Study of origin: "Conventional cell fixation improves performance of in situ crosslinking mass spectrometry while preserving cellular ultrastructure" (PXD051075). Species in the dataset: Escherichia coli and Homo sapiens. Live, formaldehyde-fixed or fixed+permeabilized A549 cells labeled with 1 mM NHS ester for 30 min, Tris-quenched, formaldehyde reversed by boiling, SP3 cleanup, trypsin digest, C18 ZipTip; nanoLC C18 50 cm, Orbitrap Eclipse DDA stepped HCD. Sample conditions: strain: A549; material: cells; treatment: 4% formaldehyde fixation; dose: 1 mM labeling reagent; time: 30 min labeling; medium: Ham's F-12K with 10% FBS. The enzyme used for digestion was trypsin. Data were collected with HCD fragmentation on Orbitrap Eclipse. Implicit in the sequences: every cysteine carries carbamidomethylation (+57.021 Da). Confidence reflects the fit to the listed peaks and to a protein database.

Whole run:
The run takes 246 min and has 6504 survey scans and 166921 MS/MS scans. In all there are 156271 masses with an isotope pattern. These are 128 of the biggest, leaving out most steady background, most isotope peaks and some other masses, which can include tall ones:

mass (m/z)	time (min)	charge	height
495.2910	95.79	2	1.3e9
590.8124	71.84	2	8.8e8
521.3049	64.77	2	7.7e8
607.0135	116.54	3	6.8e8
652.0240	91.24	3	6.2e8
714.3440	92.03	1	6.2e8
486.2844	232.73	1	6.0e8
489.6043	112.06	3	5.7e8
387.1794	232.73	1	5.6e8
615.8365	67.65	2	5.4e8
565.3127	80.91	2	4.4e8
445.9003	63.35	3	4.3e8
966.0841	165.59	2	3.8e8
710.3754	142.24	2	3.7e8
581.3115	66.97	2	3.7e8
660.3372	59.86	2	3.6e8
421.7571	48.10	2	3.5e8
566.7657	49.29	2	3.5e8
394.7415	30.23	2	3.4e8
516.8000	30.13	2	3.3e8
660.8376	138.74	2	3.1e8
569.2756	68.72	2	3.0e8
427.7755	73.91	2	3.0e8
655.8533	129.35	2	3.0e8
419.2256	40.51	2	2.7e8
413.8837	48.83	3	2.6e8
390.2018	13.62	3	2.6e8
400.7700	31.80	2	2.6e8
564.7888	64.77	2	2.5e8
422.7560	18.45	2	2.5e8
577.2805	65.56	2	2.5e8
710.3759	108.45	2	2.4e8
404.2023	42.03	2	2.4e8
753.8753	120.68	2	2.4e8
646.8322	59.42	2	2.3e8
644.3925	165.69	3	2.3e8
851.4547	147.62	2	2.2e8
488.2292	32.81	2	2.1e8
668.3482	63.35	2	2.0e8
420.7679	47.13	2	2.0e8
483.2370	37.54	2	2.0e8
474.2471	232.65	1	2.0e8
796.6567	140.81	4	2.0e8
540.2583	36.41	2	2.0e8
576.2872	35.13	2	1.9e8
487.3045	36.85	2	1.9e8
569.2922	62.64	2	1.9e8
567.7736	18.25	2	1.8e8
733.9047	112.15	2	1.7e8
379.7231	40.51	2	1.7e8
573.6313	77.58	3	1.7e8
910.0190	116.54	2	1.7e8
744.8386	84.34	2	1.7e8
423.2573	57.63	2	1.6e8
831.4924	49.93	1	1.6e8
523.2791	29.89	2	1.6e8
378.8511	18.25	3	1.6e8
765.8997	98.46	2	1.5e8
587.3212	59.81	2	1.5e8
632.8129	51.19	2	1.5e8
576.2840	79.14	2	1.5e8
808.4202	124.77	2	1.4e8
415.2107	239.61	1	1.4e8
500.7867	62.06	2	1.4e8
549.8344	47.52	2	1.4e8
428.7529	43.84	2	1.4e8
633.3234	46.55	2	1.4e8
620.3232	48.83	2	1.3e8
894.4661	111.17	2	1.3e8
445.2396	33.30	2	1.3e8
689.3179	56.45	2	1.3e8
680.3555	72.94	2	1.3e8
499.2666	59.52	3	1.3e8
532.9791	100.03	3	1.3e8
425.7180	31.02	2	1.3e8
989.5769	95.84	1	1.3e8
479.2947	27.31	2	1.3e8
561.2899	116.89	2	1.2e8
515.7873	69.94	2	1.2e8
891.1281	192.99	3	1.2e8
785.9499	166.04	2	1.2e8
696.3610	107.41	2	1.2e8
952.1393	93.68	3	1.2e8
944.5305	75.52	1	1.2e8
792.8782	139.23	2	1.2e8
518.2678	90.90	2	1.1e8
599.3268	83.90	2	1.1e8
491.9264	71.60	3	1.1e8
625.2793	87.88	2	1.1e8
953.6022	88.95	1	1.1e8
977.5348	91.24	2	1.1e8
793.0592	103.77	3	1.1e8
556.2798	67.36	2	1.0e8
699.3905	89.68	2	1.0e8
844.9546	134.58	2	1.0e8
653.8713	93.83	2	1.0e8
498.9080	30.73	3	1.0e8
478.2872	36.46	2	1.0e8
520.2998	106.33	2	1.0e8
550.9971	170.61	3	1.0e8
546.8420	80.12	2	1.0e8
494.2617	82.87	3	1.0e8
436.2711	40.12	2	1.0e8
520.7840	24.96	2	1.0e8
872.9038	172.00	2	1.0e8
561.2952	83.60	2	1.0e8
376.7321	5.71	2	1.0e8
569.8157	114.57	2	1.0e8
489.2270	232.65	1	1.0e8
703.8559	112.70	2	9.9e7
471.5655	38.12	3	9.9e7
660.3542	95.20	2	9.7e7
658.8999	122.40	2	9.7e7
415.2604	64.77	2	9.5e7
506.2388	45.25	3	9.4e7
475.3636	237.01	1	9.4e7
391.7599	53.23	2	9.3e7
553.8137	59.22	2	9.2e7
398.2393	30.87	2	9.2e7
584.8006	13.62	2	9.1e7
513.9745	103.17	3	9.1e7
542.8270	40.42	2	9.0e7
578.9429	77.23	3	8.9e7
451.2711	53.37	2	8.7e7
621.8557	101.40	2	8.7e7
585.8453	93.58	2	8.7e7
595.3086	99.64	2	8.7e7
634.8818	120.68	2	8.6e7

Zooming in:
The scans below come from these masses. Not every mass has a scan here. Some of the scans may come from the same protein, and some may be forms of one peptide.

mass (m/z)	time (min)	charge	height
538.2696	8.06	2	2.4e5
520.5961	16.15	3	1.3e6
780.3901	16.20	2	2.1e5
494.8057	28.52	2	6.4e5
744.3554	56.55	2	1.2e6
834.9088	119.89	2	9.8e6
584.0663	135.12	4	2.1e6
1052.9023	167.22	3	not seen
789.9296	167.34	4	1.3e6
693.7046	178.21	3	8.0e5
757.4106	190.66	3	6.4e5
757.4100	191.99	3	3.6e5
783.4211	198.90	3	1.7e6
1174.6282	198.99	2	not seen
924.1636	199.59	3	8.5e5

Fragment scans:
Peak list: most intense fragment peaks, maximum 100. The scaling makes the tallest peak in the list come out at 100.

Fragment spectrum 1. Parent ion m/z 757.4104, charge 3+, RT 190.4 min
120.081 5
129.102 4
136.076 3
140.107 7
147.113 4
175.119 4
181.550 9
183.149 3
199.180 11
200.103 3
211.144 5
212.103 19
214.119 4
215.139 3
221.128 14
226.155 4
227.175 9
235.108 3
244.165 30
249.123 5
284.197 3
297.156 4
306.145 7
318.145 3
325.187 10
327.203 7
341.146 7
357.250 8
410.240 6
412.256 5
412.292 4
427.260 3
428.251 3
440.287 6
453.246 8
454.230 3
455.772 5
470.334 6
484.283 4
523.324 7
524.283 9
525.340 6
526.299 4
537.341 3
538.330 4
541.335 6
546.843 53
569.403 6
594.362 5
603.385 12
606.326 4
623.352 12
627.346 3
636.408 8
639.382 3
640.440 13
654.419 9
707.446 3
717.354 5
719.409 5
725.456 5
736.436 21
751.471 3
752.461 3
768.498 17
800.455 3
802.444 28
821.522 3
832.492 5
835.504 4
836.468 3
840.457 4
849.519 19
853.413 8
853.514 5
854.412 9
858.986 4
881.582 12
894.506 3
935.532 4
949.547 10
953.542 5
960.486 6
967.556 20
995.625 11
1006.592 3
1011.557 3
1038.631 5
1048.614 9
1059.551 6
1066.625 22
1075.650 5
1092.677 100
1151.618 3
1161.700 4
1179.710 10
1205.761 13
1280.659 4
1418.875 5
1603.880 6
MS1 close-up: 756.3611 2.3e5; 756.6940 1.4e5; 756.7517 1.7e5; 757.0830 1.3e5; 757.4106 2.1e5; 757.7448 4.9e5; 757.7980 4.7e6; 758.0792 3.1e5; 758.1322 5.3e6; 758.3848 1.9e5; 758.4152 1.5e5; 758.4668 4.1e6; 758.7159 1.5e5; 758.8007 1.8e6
Fragment ions: 802.44 y_13^2; 221.13 a_2; 854.41 y_7; 1603.88 y_13; 120.08 immonium F; 249.12 b_2; 717.35 y_6; 858.99 y_14^2; 175.12 y_1; 1280.66 y_10; 1011.56 y_17^2; 318.15 b_3-18; 1151.62 y_9; 894.51 y_15^2
Peptide matches:
1) TFSFAIPLIEK(prop)LHGELQDR (very weak, 35%)

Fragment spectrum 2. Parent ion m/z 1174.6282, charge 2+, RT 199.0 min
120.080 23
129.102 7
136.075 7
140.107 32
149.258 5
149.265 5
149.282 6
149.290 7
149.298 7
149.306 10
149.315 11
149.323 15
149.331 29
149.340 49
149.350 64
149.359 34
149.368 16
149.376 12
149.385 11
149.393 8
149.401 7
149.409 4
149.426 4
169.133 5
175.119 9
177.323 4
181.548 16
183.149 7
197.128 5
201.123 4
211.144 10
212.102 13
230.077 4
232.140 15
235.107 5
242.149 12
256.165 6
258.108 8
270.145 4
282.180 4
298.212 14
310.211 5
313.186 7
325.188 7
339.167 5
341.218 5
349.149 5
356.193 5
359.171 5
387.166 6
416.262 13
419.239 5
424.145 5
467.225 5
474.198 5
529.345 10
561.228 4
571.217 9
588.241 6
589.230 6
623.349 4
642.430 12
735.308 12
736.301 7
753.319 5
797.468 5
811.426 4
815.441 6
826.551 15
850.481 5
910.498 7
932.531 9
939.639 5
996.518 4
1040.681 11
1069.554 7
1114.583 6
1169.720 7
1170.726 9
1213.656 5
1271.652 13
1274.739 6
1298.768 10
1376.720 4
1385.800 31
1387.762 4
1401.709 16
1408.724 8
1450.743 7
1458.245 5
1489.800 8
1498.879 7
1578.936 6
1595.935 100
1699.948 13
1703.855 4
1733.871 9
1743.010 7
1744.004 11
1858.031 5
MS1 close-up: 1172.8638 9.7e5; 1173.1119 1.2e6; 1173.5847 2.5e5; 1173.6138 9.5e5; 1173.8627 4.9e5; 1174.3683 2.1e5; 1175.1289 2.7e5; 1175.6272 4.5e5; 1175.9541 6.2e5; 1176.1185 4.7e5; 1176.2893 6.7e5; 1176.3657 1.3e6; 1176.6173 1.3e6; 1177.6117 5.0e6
Fragment ions: 1595.94 y_13; 1385.80 y_11; 120.08 immonium F; 826.55 y_6; 232.14 y_2; 416.26 y_3; 735.31 b_7-18; 642.43 y_5; 1040.68 y_8; 1744.00 y_14 M+1; 1298.77 y_10; 529.35 y_4; 175.12 y_1; 1170.73 y_9 M+1; 258.11 b_3; 1169.72 y_9; 1743.01 y_14; 1498.88 y_12; 387.17 b_4-18; 589.23 b_6-17; 588.24 b_6-18; 349.15 int(FSN); 939.64 y_7; 359.17 int(NFP); 474.20 b_5-18; 753.32 b_7
Peptide matches:
1) EGAFSNFPISEETIK(prop)LLK(prop)GR (strong, 90%)

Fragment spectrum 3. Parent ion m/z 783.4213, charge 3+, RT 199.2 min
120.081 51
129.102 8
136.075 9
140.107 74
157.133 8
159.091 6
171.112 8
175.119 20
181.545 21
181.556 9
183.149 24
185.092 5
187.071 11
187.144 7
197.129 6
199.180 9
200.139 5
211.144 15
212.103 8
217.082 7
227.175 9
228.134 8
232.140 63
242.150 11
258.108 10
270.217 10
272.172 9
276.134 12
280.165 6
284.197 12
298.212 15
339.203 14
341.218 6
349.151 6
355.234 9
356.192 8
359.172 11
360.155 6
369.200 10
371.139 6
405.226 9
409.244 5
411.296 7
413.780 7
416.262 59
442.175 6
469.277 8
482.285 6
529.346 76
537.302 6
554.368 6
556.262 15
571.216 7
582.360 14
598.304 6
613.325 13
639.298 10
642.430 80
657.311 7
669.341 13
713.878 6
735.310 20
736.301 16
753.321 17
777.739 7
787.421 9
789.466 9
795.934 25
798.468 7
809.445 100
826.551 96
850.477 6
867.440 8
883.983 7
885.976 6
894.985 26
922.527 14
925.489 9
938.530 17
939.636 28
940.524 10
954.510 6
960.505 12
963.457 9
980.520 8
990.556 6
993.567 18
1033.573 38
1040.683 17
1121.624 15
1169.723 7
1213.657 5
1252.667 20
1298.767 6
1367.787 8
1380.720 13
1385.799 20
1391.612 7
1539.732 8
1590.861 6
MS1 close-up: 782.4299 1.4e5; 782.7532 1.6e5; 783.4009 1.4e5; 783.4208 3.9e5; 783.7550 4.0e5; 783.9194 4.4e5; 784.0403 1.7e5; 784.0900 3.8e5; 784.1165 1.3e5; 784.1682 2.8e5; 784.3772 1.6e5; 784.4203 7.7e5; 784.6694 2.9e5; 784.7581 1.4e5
The same neutral mass as scan 2, in a different charge state and at about the same time. The peaks in common include scan 2's y_4, y_5, y_6, y_7, y_8, y_9, y_10 and y_11.
Fragment ions: 826.55 y_6; 642.43 y_5; 529.35 y_4; 232.14 y_2; 416.26 y_3; 120.08 immonium F; 939.64 y_7; 183.15 int(PI-28); 175.12 y_1; 1385.80 y_11; 735.31 b_7-18; 1040.68 y_8; 753.32 b_7; 736.30 b_7-17; 211.14 int(PI); 556.26 int(PISEE); 298.21 int(IK(prop)); 276.13 int(GAF); 359.17 int(NFP); 187.07 b_2; 242.15 int(K(prop)G); 258.11 b_3; 270.22 int(IK(prop)-28); 963.46 b_9; 199.18 int(LL-28); 789.47 y_13-18^2; 355.23 int(LK(prop)G); 227.18 int(LL); 1367.79 y_11-18; 217.08 int(SE); 798.47 y_13^2; 1391.61 b_13-18; 777.74 p-17^3; 1169.72 y_9; 413.78 y_6^2; 657.31 int(PISEET); 411.30 int(IK(prop)L); 349.15 int(FSN); 1298.77 y_10
Peptide matches:
1) EGAFSNFPISEETIK(prop)LLK(prop)GR (strong, 90%)

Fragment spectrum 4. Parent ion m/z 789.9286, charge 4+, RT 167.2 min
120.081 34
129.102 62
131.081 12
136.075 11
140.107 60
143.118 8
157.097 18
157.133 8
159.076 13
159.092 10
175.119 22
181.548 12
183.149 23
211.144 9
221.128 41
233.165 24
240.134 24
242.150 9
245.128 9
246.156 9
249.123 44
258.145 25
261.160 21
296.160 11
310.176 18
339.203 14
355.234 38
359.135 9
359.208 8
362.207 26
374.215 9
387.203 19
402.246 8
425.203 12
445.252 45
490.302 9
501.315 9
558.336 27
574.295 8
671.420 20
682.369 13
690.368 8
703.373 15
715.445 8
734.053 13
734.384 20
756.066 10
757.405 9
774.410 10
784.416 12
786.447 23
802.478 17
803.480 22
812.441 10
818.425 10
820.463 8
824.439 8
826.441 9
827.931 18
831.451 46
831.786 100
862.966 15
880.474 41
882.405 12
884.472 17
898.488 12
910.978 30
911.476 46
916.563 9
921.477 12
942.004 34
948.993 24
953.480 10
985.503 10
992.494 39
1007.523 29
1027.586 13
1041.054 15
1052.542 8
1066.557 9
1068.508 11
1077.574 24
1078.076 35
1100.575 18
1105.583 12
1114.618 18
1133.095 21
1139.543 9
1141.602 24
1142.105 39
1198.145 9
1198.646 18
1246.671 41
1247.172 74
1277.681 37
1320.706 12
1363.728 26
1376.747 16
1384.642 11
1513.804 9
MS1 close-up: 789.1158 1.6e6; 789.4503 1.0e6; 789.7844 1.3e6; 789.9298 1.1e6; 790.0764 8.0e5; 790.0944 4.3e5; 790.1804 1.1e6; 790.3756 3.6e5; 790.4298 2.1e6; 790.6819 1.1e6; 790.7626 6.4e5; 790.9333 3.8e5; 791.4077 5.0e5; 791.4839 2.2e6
Fragment ions: 831.79 y_21^3 M+1; 1247.17 y_21^2 M+1; 129.10 a_2; 831.45 y_21^3; 445.25 y_4; 880.47 y_22^3; 1246.67 y_21^2; 1142.11 y_19^2 M+1; 1277.68 y_11; 1078.08 y_18^2 M+1; 120.08 immonium F; 558.34 y_5; 362.21 int(TFL); 258.15 b_3; 1141.60 y_19^2; 240.13 b_3-18; 1077.57 y_18^2; 786.45 y_7; 175.12 y_1; 1133.10 y_19-17^2; 671.42 y_6; 387.20 b_4-18; 1114.62 y_10; 1198.65 y_20^2 M+1; 157.10 b_2; 1376.75 y_12; 339.20 int(PIQ); 1027.59 y_9; 136.08 immonium Y; 246.16 y_2; 1513.80 y_13; 1198.15 y_20^2; 374.22 y_3; 757.41 y_13^2
Peptide matches:
1) GVTFLFPIQAK(prop)TFHHVYSGK(prop)DLIAQAR (moderate, 75%)

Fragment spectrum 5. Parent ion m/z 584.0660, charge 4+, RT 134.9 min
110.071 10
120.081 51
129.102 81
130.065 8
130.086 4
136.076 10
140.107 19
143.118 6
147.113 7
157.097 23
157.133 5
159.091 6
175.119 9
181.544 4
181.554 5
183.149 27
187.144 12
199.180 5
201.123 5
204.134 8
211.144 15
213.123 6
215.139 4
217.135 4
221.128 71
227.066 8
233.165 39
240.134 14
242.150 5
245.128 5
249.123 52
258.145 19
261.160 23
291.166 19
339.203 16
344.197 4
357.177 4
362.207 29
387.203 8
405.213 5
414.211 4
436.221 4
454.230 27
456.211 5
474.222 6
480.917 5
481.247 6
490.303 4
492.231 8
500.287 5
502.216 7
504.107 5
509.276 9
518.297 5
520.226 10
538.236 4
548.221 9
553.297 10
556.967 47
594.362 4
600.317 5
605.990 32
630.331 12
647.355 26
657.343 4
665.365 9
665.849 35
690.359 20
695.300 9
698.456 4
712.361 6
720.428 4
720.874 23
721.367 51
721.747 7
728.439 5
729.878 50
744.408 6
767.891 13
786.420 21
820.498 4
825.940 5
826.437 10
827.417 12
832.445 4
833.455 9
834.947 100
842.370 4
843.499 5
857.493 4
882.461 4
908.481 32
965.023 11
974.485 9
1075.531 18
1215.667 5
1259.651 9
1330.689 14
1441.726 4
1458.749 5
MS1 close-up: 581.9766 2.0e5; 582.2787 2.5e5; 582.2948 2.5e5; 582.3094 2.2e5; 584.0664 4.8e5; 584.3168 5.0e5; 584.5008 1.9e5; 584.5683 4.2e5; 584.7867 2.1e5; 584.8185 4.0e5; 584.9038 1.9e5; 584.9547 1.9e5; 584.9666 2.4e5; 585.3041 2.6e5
Fragment ions: 834.95 y_14^2; 129.10 a_2; 221.13 int(TF-28); 249.12 int(TF); 120.08 immonium F; 721.37 y_12-17^2; 729.88 y_12^2; 556.97 y_14^3; 233.17 int(FL-28); 665.85 y_11^2; 605.99 y_15^3; 908.48 y_15^2; 362.21 int(TFL); 183.15 int(PI-28); 454.23 y_4; 647.36 b_6-18; 157.10 b_2; 720.87 y_12-18^2; 261.16 int(FL); 786.42 y_13^2; 690.36 y_6; 291.17 y_3; 258.15 b_3; 1075.53 y_9; 339.20 int(PIQ); 211.14 int(PI); 1330.69 y_11; 240.13 b_3-18; 827.42 y_7; 630.33 y_10^2; 965.02 y_16^2; 826.44 y_14-17^2; 136.08 immonium Y; 553.30 y_5; 110.07 immonium H; 1259.65 y_10; 665.37 b_6; 974.49 y_8; 509.28 int(TFLF); 204.13 y_2; 387.20 b_4-18; 147.11 y_1; 744.41 b_7-18; 245.13 int(FP); 500.29 b_5-18; 405.21 b_4; 518.30 b_5; 825.94 y_14-18^2; 201.12 int(VT); 242.15 int(IQ); 1458.75 y_12; 217.14 int(FP-28); 857.49 b_8-18; 882.46 b_15-17^2; 594.36 int(PIQAK(prop)); 414.21 y_7^2; 490.30 a_5; 436.22 y_4-18; 130.09 y_1-17; 1441.73 y_12-17; 344.20 int(TFL-18)
Peptide matches:
1) GVTFLFPIQAK(prop)TFHHVYSGK (strong, 90%)

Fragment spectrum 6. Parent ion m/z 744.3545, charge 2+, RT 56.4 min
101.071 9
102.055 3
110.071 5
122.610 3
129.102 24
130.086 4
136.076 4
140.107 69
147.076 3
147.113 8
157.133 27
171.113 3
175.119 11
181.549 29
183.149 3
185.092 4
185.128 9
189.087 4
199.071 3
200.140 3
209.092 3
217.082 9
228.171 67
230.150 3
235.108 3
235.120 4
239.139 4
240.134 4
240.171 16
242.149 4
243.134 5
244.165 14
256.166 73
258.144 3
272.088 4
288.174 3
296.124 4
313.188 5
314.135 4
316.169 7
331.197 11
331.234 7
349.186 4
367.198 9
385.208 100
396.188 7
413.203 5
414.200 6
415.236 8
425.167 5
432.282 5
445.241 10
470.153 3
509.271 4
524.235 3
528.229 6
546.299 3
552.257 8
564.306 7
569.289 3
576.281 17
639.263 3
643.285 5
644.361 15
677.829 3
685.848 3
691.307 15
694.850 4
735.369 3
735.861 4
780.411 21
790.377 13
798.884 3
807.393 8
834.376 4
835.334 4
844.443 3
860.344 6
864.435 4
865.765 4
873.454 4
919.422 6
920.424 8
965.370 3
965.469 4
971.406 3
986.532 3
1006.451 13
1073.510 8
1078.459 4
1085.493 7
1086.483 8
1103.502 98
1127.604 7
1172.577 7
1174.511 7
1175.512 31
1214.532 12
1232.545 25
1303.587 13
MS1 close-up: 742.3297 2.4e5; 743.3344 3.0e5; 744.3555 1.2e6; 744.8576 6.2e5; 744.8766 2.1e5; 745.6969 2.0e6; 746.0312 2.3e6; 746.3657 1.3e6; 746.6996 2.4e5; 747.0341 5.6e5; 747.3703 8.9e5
Fragment ions: 385.21 b_3; 1103.50 y_10; 256.17 b_2; 228.17 a_2; 157.13 a_1; 1232.55 y_11; 129.10 y_1-18; 576.28 y_5; 691.31 y_6; 244.17 y_2; 1303.59 y_12; 1006.45 y_9; 790.38 y_7; 1214.53 y_11-18; 331.20 y_3; 445.24 y_4; 217.08 int(SE); 367.20 b_3-18; 1086.48 y_10-17; 147.11 y_1; 552.26 y_10^2; 1085.49 y_10-18; 919.42 y_8; 528.23 int(PSEVD); 413.20 int(PSEV); 643.29 y_12-18^2; 313.19 y_3-18; 239.14 b_2-17; 130.09 y_1-17; 314.14 int(EPS); 185.09 int(PS); 189.09 int(SE-28); 296.12 int(EPS-18); 199.07 int(SE-18); 569.29 b_5; 102.06 immonium E
Peptide matches:
1) K(prop)AEPSEVDMNSPK (strong, 90%)

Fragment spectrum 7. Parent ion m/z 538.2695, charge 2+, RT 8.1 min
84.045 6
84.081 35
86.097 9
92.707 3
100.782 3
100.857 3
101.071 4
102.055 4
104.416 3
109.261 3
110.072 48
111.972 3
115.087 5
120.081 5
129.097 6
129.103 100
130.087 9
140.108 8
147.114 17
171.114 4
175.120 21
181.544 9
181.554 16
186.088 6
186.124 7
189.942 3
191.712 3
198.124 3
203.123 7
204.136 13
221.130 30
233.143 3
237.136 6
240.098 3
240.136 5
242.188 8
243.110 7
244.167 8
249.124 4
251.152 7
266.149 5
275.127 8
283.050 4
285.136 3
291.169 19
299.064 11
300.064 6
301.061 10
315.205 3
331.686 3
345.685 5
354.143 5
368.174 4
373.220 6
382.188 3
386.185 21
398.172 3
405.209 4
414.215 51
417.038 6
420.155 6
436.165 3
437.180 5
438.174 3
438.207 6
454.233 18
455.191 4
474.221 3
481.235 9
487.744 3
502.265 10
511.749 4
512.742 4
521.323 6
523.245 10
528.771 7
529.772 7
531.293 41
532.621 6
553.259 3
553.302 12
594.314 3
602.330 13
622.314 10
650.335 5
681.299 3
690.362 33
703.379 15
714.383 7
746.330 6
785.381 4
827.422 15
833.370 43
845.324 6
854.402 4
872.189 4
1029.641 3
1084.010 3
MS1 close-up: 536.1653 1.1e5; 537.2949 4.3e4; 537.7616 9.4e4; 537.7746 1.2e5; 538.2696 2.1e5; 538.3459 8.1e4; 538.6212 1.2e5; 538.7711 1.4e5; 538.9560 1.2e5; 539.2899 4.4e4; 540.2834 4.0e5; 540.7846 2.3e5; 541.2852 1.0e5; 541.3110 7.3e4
Compared with scan 5, this peptide measures about 1257.71 Da lighter. The peaks in common include scan 5's y_1, y_2, y_3, y_4, y_5, y_6, y_7 and y_7^2.
Fragment ions: 129.10 y_1-18; 414.22 y_7^2; 110.07 immonium H; 84.08 immonium K-17; 690.36 y_6; 221.13 a_2; 386.19 b_3; 291.17 y_3; 454.23 y_4; 147.11 y_1; 827.42 y_7; 204.14 y_2; 553.30 y_5; 622.31 b_5; 523.25 b_4; 130.09 y_1-17; 186.12 y_2-18; 345.69 y_6^2; 120.08 immonium F; 405.21 y_7-18^2; 368.17 b_3-18; 249.12 b_2; 854.40 b_7-18; 785.38 b_6; 487.74 y_8^2
Peptide matches:
1) TFHHVYSGK (very strong, 99%)

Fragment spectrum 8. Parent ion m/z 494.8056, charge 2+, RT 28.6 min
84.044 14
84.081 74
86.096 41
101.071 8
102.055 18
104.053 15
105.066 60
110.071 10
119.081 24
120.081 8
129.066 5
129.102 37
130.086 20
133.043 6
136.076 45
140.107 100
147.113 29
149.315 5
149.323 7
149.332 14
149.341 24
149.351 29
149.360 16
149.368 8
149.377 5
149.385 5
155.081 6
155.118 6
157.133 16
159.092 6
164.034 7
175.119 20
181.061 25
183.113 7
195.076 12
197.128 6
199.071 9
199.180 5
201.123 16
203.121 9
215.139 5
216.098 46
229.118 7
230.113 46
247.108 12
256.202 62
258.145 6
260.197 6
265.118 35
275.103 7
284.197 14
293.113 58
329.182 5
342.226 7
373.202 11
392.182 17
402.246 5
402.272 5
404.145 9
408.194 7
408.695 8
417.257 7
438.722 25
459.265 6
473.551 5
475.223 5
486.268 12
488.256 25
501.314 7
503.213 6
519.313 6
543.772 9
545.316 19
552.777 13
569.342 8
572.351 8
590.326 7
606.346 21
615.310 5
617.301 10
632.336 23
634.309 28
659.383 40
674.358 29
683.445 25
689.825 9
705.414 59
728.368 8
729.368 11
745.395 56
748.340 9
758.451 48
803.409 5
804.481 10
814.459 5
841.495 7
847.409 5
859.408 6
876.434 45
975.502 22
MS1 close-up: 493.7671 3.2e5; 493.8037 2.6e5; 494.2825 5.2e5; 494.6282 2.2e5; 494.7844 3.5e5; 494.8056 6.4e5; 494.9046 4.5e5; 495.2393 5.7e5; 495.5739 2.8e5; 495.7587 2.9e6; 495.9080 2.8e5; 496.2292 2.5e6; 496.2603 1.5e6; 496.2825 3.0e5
Fragment ions: 84.08 immonium K-17; 256.20 a_2; 705.41 y_6; 129.10 y_1-18; 147.11 y_1; 606.35 y_5; 130.09 y_1-17; 157.13 a_1; 284.20 b_2; 804.48 y_7; 519.31 y_4
Peptide matches:
1) K(prop)VVSSK(prop)TK (weak, 40%)

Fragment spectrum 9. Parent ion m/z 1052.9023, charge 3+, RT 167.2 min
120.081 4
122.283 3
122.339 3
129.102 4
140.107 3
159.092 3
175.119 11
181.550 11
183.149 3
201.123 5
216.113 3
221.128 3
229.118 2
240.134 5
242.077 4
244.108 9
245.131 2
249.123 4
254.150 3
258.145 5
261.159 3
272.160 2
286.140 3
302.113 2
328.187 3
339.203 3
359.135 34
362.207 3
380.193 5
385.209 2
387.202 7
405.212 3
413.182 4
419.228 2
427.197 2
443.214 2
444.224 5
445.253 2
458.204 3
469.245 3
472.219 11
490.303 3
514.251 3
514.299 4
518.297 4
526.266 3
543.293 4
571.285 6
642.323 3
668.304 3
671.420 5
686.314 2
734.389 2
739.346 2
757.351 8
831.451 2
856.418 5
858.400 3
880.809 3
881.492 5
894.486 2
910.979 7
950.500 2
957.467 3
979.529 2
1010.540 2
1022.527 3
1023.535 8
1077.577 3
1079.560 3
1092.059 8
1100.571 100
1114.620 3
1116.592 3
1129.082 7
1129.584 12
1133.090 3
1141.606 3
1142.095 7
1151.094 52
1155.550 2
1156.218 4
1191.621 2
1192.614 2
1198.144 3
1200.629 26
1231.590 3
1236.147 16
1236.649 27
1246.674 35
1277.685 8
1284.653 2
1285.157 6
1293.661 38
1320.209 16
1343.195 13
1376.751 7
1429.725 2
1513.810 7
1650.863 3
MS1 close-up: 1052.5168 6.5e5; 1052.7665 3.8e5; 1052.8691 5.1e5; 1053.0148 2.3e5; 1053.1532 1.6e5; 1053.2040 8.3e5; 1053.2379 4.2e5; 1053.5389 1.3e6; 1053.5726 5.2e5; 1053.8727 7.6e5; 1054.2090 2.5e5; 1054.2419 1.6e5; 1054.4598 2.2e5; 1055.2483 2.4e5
Against scan 5, the neutral mass is about 823.45 Da heavier. The peaks in common include scan 5's b_3, b_4 and b_5. Shifted by that mass: scan 5's y_3 to 1114.62 (y_10 here), y_4 to 1277.69 (y_11 here), y_5 to 1376.75 (y_12 here), y_6 to 1513.81 (y_13 here), y_7 to 1650.86 (y_14 here).
Fragment ions: 1246.67 y_21^2; 1320.21 y_22^2; 175.12 y_1; 1277.69 y_11; 1513.81 y_13; 1376.75 y_12; 387.20 b_4-18; 258.15 b_3; 240.13 b_3-18; 671.42 y_6; 129.10 a_2; 514.30 y_9^2; 120.08 immonium F; 518.30 b_5; 1650.86 y_14; 1133.09 y_19-17^2; 1141.61 y_19^2; 1077.58 y_18^2; 339.20 int(PIQ); 490.30 a_5; 362.21 int(TFL); 1114.62 y_10; 1198.14 y_20^2; 405.21 b_4; 445.25 y_4
Peptide matches:
1) GVTFLFPIQAK(prop)TFHHVYSGK(prop)DLIAQAR (strong, 85%)

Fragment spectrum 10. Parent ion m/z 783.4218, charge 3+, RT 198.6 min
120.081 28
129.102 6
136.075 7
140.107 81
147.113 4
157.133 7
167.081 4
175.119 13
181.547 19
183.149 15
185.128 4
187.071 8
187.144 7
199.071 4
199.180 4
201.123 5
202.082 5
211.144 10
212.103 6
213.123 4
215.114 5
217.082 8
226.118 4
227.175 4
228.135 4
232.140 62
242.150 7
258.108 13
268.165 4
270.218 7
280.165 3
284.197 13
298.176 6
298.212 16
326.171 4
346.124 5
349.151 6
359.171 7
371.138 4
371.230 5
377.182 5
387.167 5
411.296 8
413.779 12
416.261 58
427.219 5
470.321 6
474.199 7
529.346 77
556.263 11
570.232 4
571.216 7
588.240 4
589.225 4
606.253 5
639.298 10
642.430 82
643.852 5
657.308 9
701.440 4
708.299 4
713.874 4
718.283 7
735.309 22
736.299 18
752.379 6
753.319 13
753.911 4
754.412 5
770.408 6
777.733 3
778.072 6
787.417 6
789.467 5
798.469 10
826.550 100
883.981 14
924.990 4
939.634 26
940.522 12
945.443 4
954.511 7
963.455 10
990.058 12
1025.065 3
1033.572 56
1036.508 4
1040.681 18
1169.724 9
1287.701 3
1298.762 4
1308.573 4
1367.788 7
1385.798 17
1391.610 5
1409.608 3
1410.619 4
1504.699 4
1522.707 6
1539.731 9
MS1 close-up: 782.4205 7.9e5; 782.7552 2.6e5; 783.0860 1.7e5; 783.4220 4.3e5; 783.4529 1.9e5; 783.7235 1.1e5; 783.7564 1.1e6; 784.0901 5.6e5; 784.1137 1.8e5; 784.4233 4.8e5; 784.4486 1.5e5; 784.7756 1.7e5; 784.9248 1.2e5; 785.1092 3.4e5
Same precursor as scan 3. The peaks in common include that scan's y_6, y_6^2, y_7, y_8, y_9, y_10, y_11 and y_13^2.
Fragment ions: 826.55 y_6; 642.43 y_5; 529.35 y_4; 232.14 y_2; 416.26 y_3; 120.08 immonium F; 939.63 y_7; 735.31 b_7-18; 736.30 b_7-17; 1040.68 y_8; 1385.80 y_11; 298.21 int(IK(prop)); 183.15 int(PI-28); 753.32 b_7; 258.11 b_3; 175.12 y_1; 413.78 y_6^2; 556.26 int(PISEE); 798.47 y_13^2; 963.46 b_9; 211.14 int(PI); 1169.72 y_9; 657.31 int(PISEET); 217.08 int(SE); 187.07 b_2; 411.30 int(IK(prop)L); 359.17 int(NFP); 474.20 b_5-18; 270.22 int(IK(prop)-28); 242.15 int(K(prop)G); 1367.79 y_11-18; 298.18 int(PIS); 470.32 y_7^2; 1522.71 b_14; 349.15 int(FSN); 427.22 int(PISE); 789.47 y_13-18^2; 606.25 b_6; 1391.61 b_13-18; 387.17 b_4-18; 346.12 int(SEE); 215.11 y_2-17; 201.12 int(IS); 202.08 int(SN); 589.23 b_6-17; 227.18 int(LL); 199.18 int(LL-28); 1410.62 b_13 M+1; 588.24 b_6-18; 1298.76 y_10; 1308.57 b_12; 945.44 b_9-18; 199.07 int(SE-18); 1504.70 b_14-18; 1409.61 b_13; 280.17 int(PIS-18)
Peptide matches:
1) EGAFSNFPISEETIK(prop)LLK(prop)GR (strong, 90%)

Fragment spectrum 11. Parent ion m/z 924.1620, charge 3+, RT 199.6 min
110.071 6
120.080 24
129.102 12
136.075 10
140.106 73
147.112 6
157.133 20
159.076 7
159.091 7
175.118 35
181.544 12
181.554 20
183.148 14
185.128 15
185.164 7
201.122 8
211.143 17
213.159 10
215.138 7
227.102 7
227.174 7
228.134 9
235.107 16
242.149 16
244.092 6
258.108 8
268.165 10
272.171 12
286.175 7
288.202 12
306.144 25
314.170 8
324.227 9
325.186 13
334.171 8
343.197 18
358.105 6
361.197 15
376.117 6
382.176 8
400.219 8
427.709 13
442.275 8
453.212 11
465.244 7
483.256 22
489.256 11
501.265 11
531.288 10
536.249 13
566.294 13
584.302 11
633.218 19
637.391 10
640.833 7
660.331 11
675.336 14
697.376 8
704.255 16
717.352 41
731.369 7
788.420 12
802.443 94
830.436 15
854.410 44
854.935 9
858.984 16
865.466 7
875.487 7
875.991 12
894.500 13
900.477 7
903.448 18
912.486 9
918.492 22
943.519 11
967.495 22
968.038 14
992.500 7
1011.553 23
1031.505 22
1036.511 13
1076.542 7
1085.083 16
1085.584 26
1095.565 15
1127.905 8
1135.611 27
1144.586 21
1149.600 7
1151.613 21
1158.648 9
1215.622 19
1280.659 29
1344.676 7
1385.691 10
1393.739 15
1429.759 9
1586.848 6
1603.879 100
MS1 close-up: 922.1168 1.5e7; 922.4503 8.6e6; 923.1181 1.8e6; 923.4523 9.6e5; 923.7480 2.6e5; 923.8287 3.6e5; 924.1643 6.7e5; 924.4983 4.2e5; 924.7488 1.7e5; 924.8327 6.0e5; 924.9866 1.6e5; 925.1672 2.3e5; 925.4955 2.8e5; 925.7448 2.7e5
Fragment ions: 1603.88 y_13; 802.44 y_13^2; 854.41 y_7; 717.35 y_6; 175.12 y_1; 1280.66 y_10; 1135.61 y_19^2; 1085.58 y_18^2 M+1; 306.14 int(SFA); 120.08 immonium F; 1011.55 y_17^2; 967.50 y_8; 483.26 b_5-18; 918.49 p-17^3; 1151.61 y_9; 157.13 int(AI-28); 343.20 int(TGK(prop)); 211.14 int(IP); 1085.08 y_18^2; 858.98 y_14^2; 242.15 int(GK(prop)); 235.11 int(FS); 185.13 int(AI); 1393.74 y_11; 183.15 int(IP-28); 968.04 y_16^2; 325.19 int(TGK(prop)-18); 894.50 y_15^2; 1036.51 b_10-18; 427.71 y_7^2; 453.21 int(FSFA); 501.27 b_5; 660.33 y_5; 584.30 b_11^2; 531.29 y_4; 268.17 int(K(prop)T-18); 637.39 int(PLIEK(prop)); 324.23 int(IPL); 314.17 int(EK(prop)); 382.18 int(FSF); 697.38 y_11^2; 400.22 int(GTGK(prop)); 731.37 b_7-18; 286.18 int(K(prop)T); 640.83 y_10^2; 159.08 b_2; 227.17 int(LI); 1149.60 b_11-18; 1586.85 y_13-17; 244.09 int(QD); 110.07 immonium H
Peptide matches:
1) TGTGK(prop)TFSFAIPLIEK(prop)LHGELQDR (strong, 90%)

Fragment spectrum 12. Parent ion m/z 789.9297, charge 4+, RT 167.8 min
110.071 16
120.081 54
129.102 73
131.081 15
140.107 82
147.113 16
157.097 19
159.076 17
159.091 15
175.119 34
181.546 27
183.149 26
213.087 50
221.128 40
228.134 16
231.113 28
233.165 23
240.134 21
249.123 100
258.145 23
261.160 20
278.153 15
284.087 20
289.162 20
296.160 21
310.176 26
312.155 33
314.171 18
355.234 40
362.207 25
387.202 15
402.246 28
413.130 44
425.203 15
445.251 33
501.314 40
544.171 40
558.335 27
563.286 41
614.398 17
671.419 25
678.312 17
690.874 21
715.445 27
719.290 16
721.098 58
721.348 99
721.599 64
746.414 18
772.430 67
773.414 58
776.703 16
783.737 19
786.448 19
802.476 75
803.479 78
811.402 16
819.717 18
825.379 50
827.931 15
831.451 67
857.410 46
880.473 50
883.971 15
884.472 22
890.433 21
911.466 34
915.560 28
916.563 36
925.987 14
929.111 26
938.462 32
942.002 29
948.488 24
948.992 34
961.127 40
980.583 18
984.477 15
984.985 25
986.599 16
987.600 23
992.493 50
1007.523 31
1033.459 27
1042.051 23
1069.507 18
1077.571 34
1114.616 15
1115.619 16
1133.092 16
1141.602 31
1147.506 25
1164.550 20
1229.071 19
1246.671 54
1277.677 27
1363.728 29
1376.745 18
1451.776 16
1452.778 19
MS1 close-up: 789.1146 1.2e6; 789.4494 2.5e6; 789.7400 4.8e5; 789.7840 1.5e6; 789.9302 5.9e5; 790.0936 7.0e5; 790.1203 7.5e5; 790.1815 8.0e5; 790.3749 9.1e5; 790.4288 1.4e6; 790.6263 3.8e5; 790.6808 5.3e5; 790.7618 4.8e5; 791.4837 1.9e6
Same neutral mass as scan 9, at another charge. Shared peaks include scan 9's y_4, y_6, y_10, y_11, y_12, y_18^2, y_19^2 and y_21^2.
Fragment ions: 129.10 a_2; 831.45 y_21^3; 1246.67 y_21^2; 120.08 immonium F; 880.47 y_22^3; 1077.57 y_18^2; 175.12 y_1; 445.25 y_4; 1141.60 y_19^2; 558.34 y_5; 1277.68 y_11; 671.42 y_6; 362.21 int(TFL); 1042.05 y_17^2; 258.15 b_3; 240.13 b_3-18; 157.10 b_2; 786.45 y_7; 1376.75 y_12; 1115.62 y_10 M+1; 1133.09 y_19-17^2; 110.07 immonium H; 387.20 b_4-18; 1114.62 y_10
Peptide matches:
1) GVTFLFPIQAK(prop)TFHHVYSGK(prop)DLIAQAR (moderate, 80%)

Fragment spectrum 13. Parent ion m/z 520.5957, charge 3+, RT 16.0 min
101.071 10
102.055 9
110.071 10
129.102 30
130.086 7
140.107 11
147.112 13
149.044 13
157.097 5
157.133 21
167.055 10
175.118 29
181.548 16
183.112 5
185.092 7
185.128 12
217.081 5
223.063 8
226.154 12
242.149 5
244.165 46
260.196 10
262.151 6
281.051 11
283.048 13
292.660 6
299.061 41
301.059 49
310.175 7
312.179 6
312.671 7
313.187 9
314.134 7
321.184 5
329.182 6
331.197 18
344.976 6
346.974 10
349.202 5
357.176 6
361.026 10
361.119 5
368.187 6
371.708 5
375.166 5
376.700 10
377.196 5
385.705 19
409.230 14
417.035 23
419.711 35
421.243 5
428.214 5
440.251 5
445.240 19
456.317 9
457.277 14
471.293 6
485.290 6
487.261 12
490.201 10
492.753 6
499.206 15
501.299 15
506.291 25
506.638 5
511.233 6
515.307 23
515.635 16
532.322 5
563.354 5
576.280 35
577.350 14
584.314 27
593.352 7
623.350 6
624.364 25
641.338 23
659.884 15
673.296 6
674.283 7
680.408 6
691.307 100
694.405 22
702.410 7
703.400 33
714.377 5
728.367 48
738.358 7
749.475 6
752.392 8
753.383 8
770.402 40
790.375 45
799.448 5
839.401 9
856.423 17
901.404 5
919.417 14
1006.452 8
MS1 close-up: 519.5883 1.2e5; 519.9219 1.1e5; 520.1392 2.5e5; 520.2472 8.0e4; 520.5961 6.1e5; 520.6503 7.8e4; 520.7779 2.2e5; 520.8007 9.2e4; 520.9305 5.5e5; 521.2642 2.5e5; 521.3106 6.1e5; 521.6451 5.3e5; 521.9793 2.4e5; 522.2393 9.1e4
Relative to scan 6, the neutral mass is about 72.07 Da heavier. The peaks in common include that scan's y_2, y_3, y_4, y_5, y_6, y_7, y_8 and y_9. Shifted by that mass: scan 6's b_3 to 457.28 (b_4 here).
Fragment ions: 691.31 y_6; 244.17 y_2; 790.38 y_7; 770.40 b_7; 576.28 y_5; 129.10 b_2^2; 385.71 b_7^2; 445.24 y_4; 331.20 y_3; 457.28 b_4; 919.42 y_8; 147.11 y_1; 226.15 y_2-18; 376.70 b_7-18^2; 313.19 y_3-18; 102.06 immonium E; 752.39 b_7-18; 1006.45 y_9; 753.38 b_7-17; 312.67 b_6-17^2; 130.09 y_1-17; 674.28 y_6-17; 314.13 int(EPS); 329.18 int(KAE); 623.35 b_6-18; 492.75 b_9^2; 673.30 y_6-18; 312.18 b_6-18^2; 321.18 b_6^2; 157.10 y_3-18^2; 377.20 b_7-17^2; 440.25 b_4-17; 361.12 int(DMN); 428.21 y_4-17; 901.40 y_8-18
Peptide matches:
1) KKAEPSEVDMNSPK (very strong, 99%)
Likely also present: ALQSGPPQSR, charge 2, m/z 520.78; its peaks: 175.12 y_1; 185.13 b_2; 262.15 y_2; 487.26 y_4; 584.31 y_5; 641.34 y_6; 728.37 y_7; 856.42 y_8

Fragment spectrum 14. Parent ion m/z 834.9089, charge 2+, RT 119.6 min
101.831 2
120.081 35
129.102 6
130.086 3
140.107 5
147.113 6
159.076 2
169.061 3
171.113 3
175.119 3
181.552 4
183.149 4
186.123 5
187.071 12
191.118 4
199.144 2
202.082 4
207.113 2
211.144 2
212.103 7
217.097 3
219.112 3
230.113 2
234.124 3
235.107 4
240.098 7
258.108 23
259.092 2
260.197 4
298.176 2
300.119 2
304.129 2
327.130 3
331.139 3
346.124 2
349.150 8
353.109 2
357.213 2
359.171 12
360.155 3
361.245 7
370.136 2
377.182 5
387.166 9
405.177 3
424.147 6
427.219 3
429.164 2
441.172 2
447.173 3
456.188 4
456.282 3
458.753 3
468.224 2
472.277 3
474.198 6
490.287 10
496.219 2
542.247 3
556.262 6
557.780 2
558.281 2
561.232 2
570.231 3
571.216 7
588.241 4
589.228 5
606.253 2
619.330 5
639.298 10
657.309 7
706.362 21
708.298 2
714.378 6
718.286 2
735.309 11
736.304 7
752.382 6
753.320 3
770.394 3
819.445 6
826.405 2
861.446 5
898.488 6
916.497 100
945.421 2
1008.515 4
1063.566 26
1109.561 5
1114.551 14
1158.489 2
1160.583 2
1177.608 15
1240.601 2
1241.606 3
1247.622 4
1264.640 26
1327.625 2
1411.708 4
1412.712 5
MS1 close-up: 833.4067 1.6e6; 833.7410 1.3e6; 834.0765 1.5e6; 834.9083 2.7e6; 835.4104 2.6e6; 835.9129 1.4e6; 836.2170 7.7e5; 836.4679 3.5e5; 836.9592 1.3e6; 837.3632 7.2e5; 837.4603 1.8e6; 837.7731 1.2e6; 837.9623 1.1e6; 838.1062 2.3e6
Against scan 2, the neutral mass is about 679.44 Da lighter. Shared peaks include that scan's b_3 and b_7. Moved by the same mass: scan 2's y_6 to 147.11 (y_1 here), y_7 to 260.20 (y_2 here), y_8 to 361.25 (y_3 here), y_9 to 490.29 (y_4 here), y_10 to 619.33 (y_5 here).
Fragment ions: 916.50 y_8; 120.08 immonium F; 1264.64 y_11; 1063.57 y_9; 258.11 b_3; 706.36 y_6; 1177.61 y_10; 187.07 b_2; 359.17 int(NFP); 735.31 b_7-18; 490.29 y_4; 387.17 b_4-18; 349.15 int(FSN); 240.10 b_3-18; 361.25 y_3; 657.31 int(PISEET); 819.45 y_7; 147.11 y_1; 474.20 b_5-18; 556.26 int(PISEE); 129.10 y_1-18; 898.49 y_8-18; 619.33 y_5; 377.18 a_4; 589.23 b_6-17; 1412.71 y_12 M+1; 202.08 int(SN); 260.20 y_2; 1411.71 y_12; 1247.62 y_11-17; 588.24 b_6-18; 183.15 int(PI-28); 191.12 int(AF-28); 235.11 int(FS); 169.06 b_2-18; 753.32 b_7; 427.22 int(PISE); 130.09 y_1-17; 217.10 int(FS-18); 405.18 b_4; 770.39 y_14^2; 331.14 int(FSN-18); 219.11 int(AF); 472.28 y_4-18; 447.17 int(SEET); 458.75 y_8^2; 159.08 a_2; 211.14 int(PI); 606.25 b_6; 298.18 int(PIS); 1160.58 y_10-17; 230.11 a_3; 207.11 int(FS-28); 346.12 int(SEE); 259.09 int(EE); 496.22 int(FSNF)
Peptide matches:
1) EGAFSNFPISEETIK (very strong, 99%)

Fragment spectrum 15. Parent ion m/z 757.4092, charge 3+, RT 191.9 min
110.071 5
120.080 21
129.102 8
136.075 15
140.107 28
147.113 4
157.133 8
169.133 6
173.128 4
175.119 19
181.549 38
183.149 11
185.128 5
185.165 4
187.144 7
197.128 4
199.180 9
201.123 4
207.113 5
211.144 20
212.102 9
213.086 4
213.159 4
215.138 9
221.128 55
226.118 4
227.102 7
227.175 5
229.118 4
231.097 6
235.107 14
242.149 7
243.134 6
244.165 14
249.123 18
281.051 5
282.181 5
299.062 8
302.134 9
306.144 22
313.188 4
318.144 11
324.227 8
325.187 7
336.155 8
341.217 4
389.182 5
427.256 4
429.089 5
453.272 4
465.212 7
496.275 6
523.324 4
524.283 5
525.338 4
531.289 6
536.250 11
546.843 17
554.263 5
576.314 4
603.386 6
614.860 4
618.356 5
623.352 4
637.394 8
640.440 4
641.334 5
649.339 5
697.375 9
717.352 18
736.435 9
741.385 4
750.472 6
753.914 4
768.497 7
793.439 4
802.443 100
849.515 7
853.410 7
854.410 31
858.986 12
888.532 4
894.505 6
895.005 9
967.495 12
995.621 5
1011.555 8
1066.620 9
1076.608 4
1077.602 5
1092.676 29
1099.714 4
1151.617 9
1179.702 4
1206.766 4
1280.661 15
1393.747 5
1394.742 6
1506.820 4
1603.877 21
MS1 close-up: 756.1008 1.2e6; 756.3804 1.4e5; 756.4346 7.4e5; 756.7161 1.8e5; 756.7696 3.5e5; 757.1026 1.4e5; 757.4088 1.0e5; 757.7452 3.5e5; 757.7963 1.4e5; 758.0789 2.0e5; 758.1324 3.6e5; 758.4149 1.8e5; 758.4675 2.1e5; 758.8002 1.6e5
Relative to scan 11, the neutral mass is about 500.26 Da lighter. Recurring here: that scan's y_10, y_11, y_11^2, y_13, y_13^2, y_14^2, y_15^2 and y_17^2.
Fragment ions: 802.44 y_13^2; 221.13 a_2; 854.41 y_7; 306.14 int(SFA); 120.08 immonium F; 1603.88 y_13; 211.14 int(IP); 175.12 y_1; 717.35 y_6; 249.12 b_2; 1280.66 y_10; 235.11 int(FS); 967.50 y_8; 858.99 y_14^2; 318.14 b_3-18; 536.25 b_5-18; 183.15 int(IP-28); 215.14 int(IE-28); 895.01 y_15^2 M+1; 199.18 int(LI-28); 1151.62 y_9; 697.38 y_11^2; 324.23 int(IPL); 157.13 int(AI-28); 637.39 int(PLIEK(prop)); 1011.56 y_17^2; 336.16 b_3; 465.21 b_4-18; 242.15 int(LQ); 750.47 int(PLIEK(prop)L); 243.13 int(IE); 894.51 y_15^2; 1394.74 y_11 M+1; 531.29 y_4; 554.26 b_5; 1393.75 y_11; 110.07 immonium H; 185.13 int(AI); 207.11 int(FS-28); 227.18 int(LI); 282.18 int(AIP); 649.34 b_6-18; 753.91 y_12^2; 453.27 int(PLIE); 576.31 y_9^2; 427.26 int(IEK(prop)); 793.44 y_13-18^2; 1506.82 y_12
Peptide matches:
1) TFSFAIPLIEK(prop)LHGELQDR (strong, 90%)

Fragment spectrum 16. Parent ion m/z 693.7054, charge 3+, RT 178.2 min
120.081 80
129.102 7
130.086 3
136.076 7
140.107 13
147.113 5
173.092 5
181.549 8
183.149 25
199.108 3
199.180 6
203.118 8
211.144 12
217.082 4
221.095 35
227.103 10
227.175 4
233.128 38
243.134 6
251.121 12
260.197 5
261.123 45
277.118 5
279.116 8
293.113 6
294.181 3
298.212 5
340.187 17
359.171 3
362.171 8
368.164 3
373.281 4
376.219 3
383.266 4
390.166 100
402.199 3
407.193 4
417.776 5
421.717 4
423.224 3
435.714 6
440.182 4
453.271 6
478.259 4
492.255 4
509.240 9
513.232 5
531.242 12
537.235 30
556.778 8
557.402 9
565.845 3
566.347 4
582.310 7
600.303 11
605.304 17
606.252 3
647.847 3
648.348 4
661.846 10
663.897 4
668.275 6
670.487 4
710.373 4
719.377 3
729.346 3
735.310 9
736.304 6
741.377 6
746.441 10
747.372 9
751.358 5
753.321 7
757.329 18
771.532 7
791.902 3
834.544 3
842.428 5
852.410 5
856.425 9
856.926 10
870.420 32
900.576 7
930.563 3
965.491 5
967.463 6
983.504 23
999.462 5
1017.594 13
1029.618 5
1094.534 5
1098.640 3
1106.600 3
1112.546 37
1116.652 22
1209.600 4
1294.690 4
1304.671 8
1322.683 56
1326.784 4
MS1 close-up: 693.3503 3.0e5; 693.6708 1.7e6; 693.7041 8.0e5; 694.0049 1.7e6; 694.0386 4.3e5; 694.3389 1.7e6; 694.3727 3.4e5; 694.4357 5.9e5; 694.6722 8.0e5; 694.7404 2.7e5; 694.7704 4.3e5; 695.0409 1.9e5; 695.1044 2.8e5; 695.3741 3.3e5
Against scan 2, this peptide measures about 269.15 Da lighter. The peaks in common include scan 2's b_7. Moved by the same mass: scan 2's y_3 to 147.11 (y_1 here), y_4 to 260.20 (y_2 here), y_5 to 373.28 (y_3 here), y_6 to 557.40 (y_4 here), y_7 to 670.49 (y_5 here).
Fragment ions: 120.08 immonium F; 1116.65 y_9; 557.40 y_4; 735.31 b_7-18; 753.32 b_7; 771.53 y_6; 900.58 y_7; 129.10 y_1-18; 147.11 y_1; 260.20 y_2; 1029.62 y_8; 1326.78 y_11; 373.28 y_3; 670.49 y_5; 663.90 y_11^2; 606.25 b_6; 1098.64 y_9-18; 130.09 y_1-17
Peptide matches:
1) EGAFSNFPISEETIK(prop)LLK (moderate, 75%)

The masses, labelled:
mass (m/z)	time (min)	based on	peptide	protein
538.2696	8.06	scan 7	TFHHVYSGK	DDX21
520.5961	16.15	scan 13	KKAEPSEVDMNSPK	DDX21
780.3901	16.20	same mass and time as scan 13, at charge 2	KKAEPSEVDMNSPK	DDX21
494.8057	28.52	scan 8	K(prop)VVSSK(prop)TK (only a guess)	DDX21, if the peptide is right
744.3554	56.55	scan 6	K(prop)AEPSEVDMNSPK	DDX21
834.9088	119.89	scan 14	EGAFSNFPISEETIK	DDX21 (or a close relative)
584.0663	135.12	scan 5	GVTFLFPIQAK(prop)TFHHVYSGK	DDX21
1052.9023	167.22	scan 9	GVTFLFPIQAK(prop)TFHHVYSGK(prop)DLIAQAR	DDX21
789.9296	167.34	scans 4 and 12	GVTFLFPIQAK(prop)TFHHVYSGK(prop)DLIAQAR (uncertain)	DDX21, if the peptide is right
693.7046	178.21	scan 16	EGAFSNFPISEETIK(prop)LLK (uncertain)	DDX21 (or a close relative), if the peptide is right
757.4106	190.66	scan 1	TFSFAIPLIEK(prop)LHGELQDR (only a guess)	DDX21, if the peptide is right
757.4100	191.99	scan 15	TFSFAIPLIEK(prop)LHGELQDR	DDX21
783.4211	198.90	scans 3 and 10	EGAFSNFPISEETIK(prop)LLK(prop)GR	DDX21 (or a close relative)
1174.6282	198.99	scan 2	EGAFSNFPISEETIK(prop)LLK(prop)GR	DDX21 (or a close relative)
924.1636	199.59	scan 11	TGTGK(prop)TFSFAIPLIEK(prop)LHGELQDR	DDX21

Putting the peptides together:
- Scans 2, 3, 5, 6, 7, 9, 10, 11, 13, 14 and 15: 9 peptides of Nucleolar RNA helicase 2 (DDX21, Q9NR30). These scans cover residues 60-73 and 185-255 of its 783 residues. 2 of the peptides could also come from a close relative. Scans 1, 4, 8, 12 and 16 may belong here too.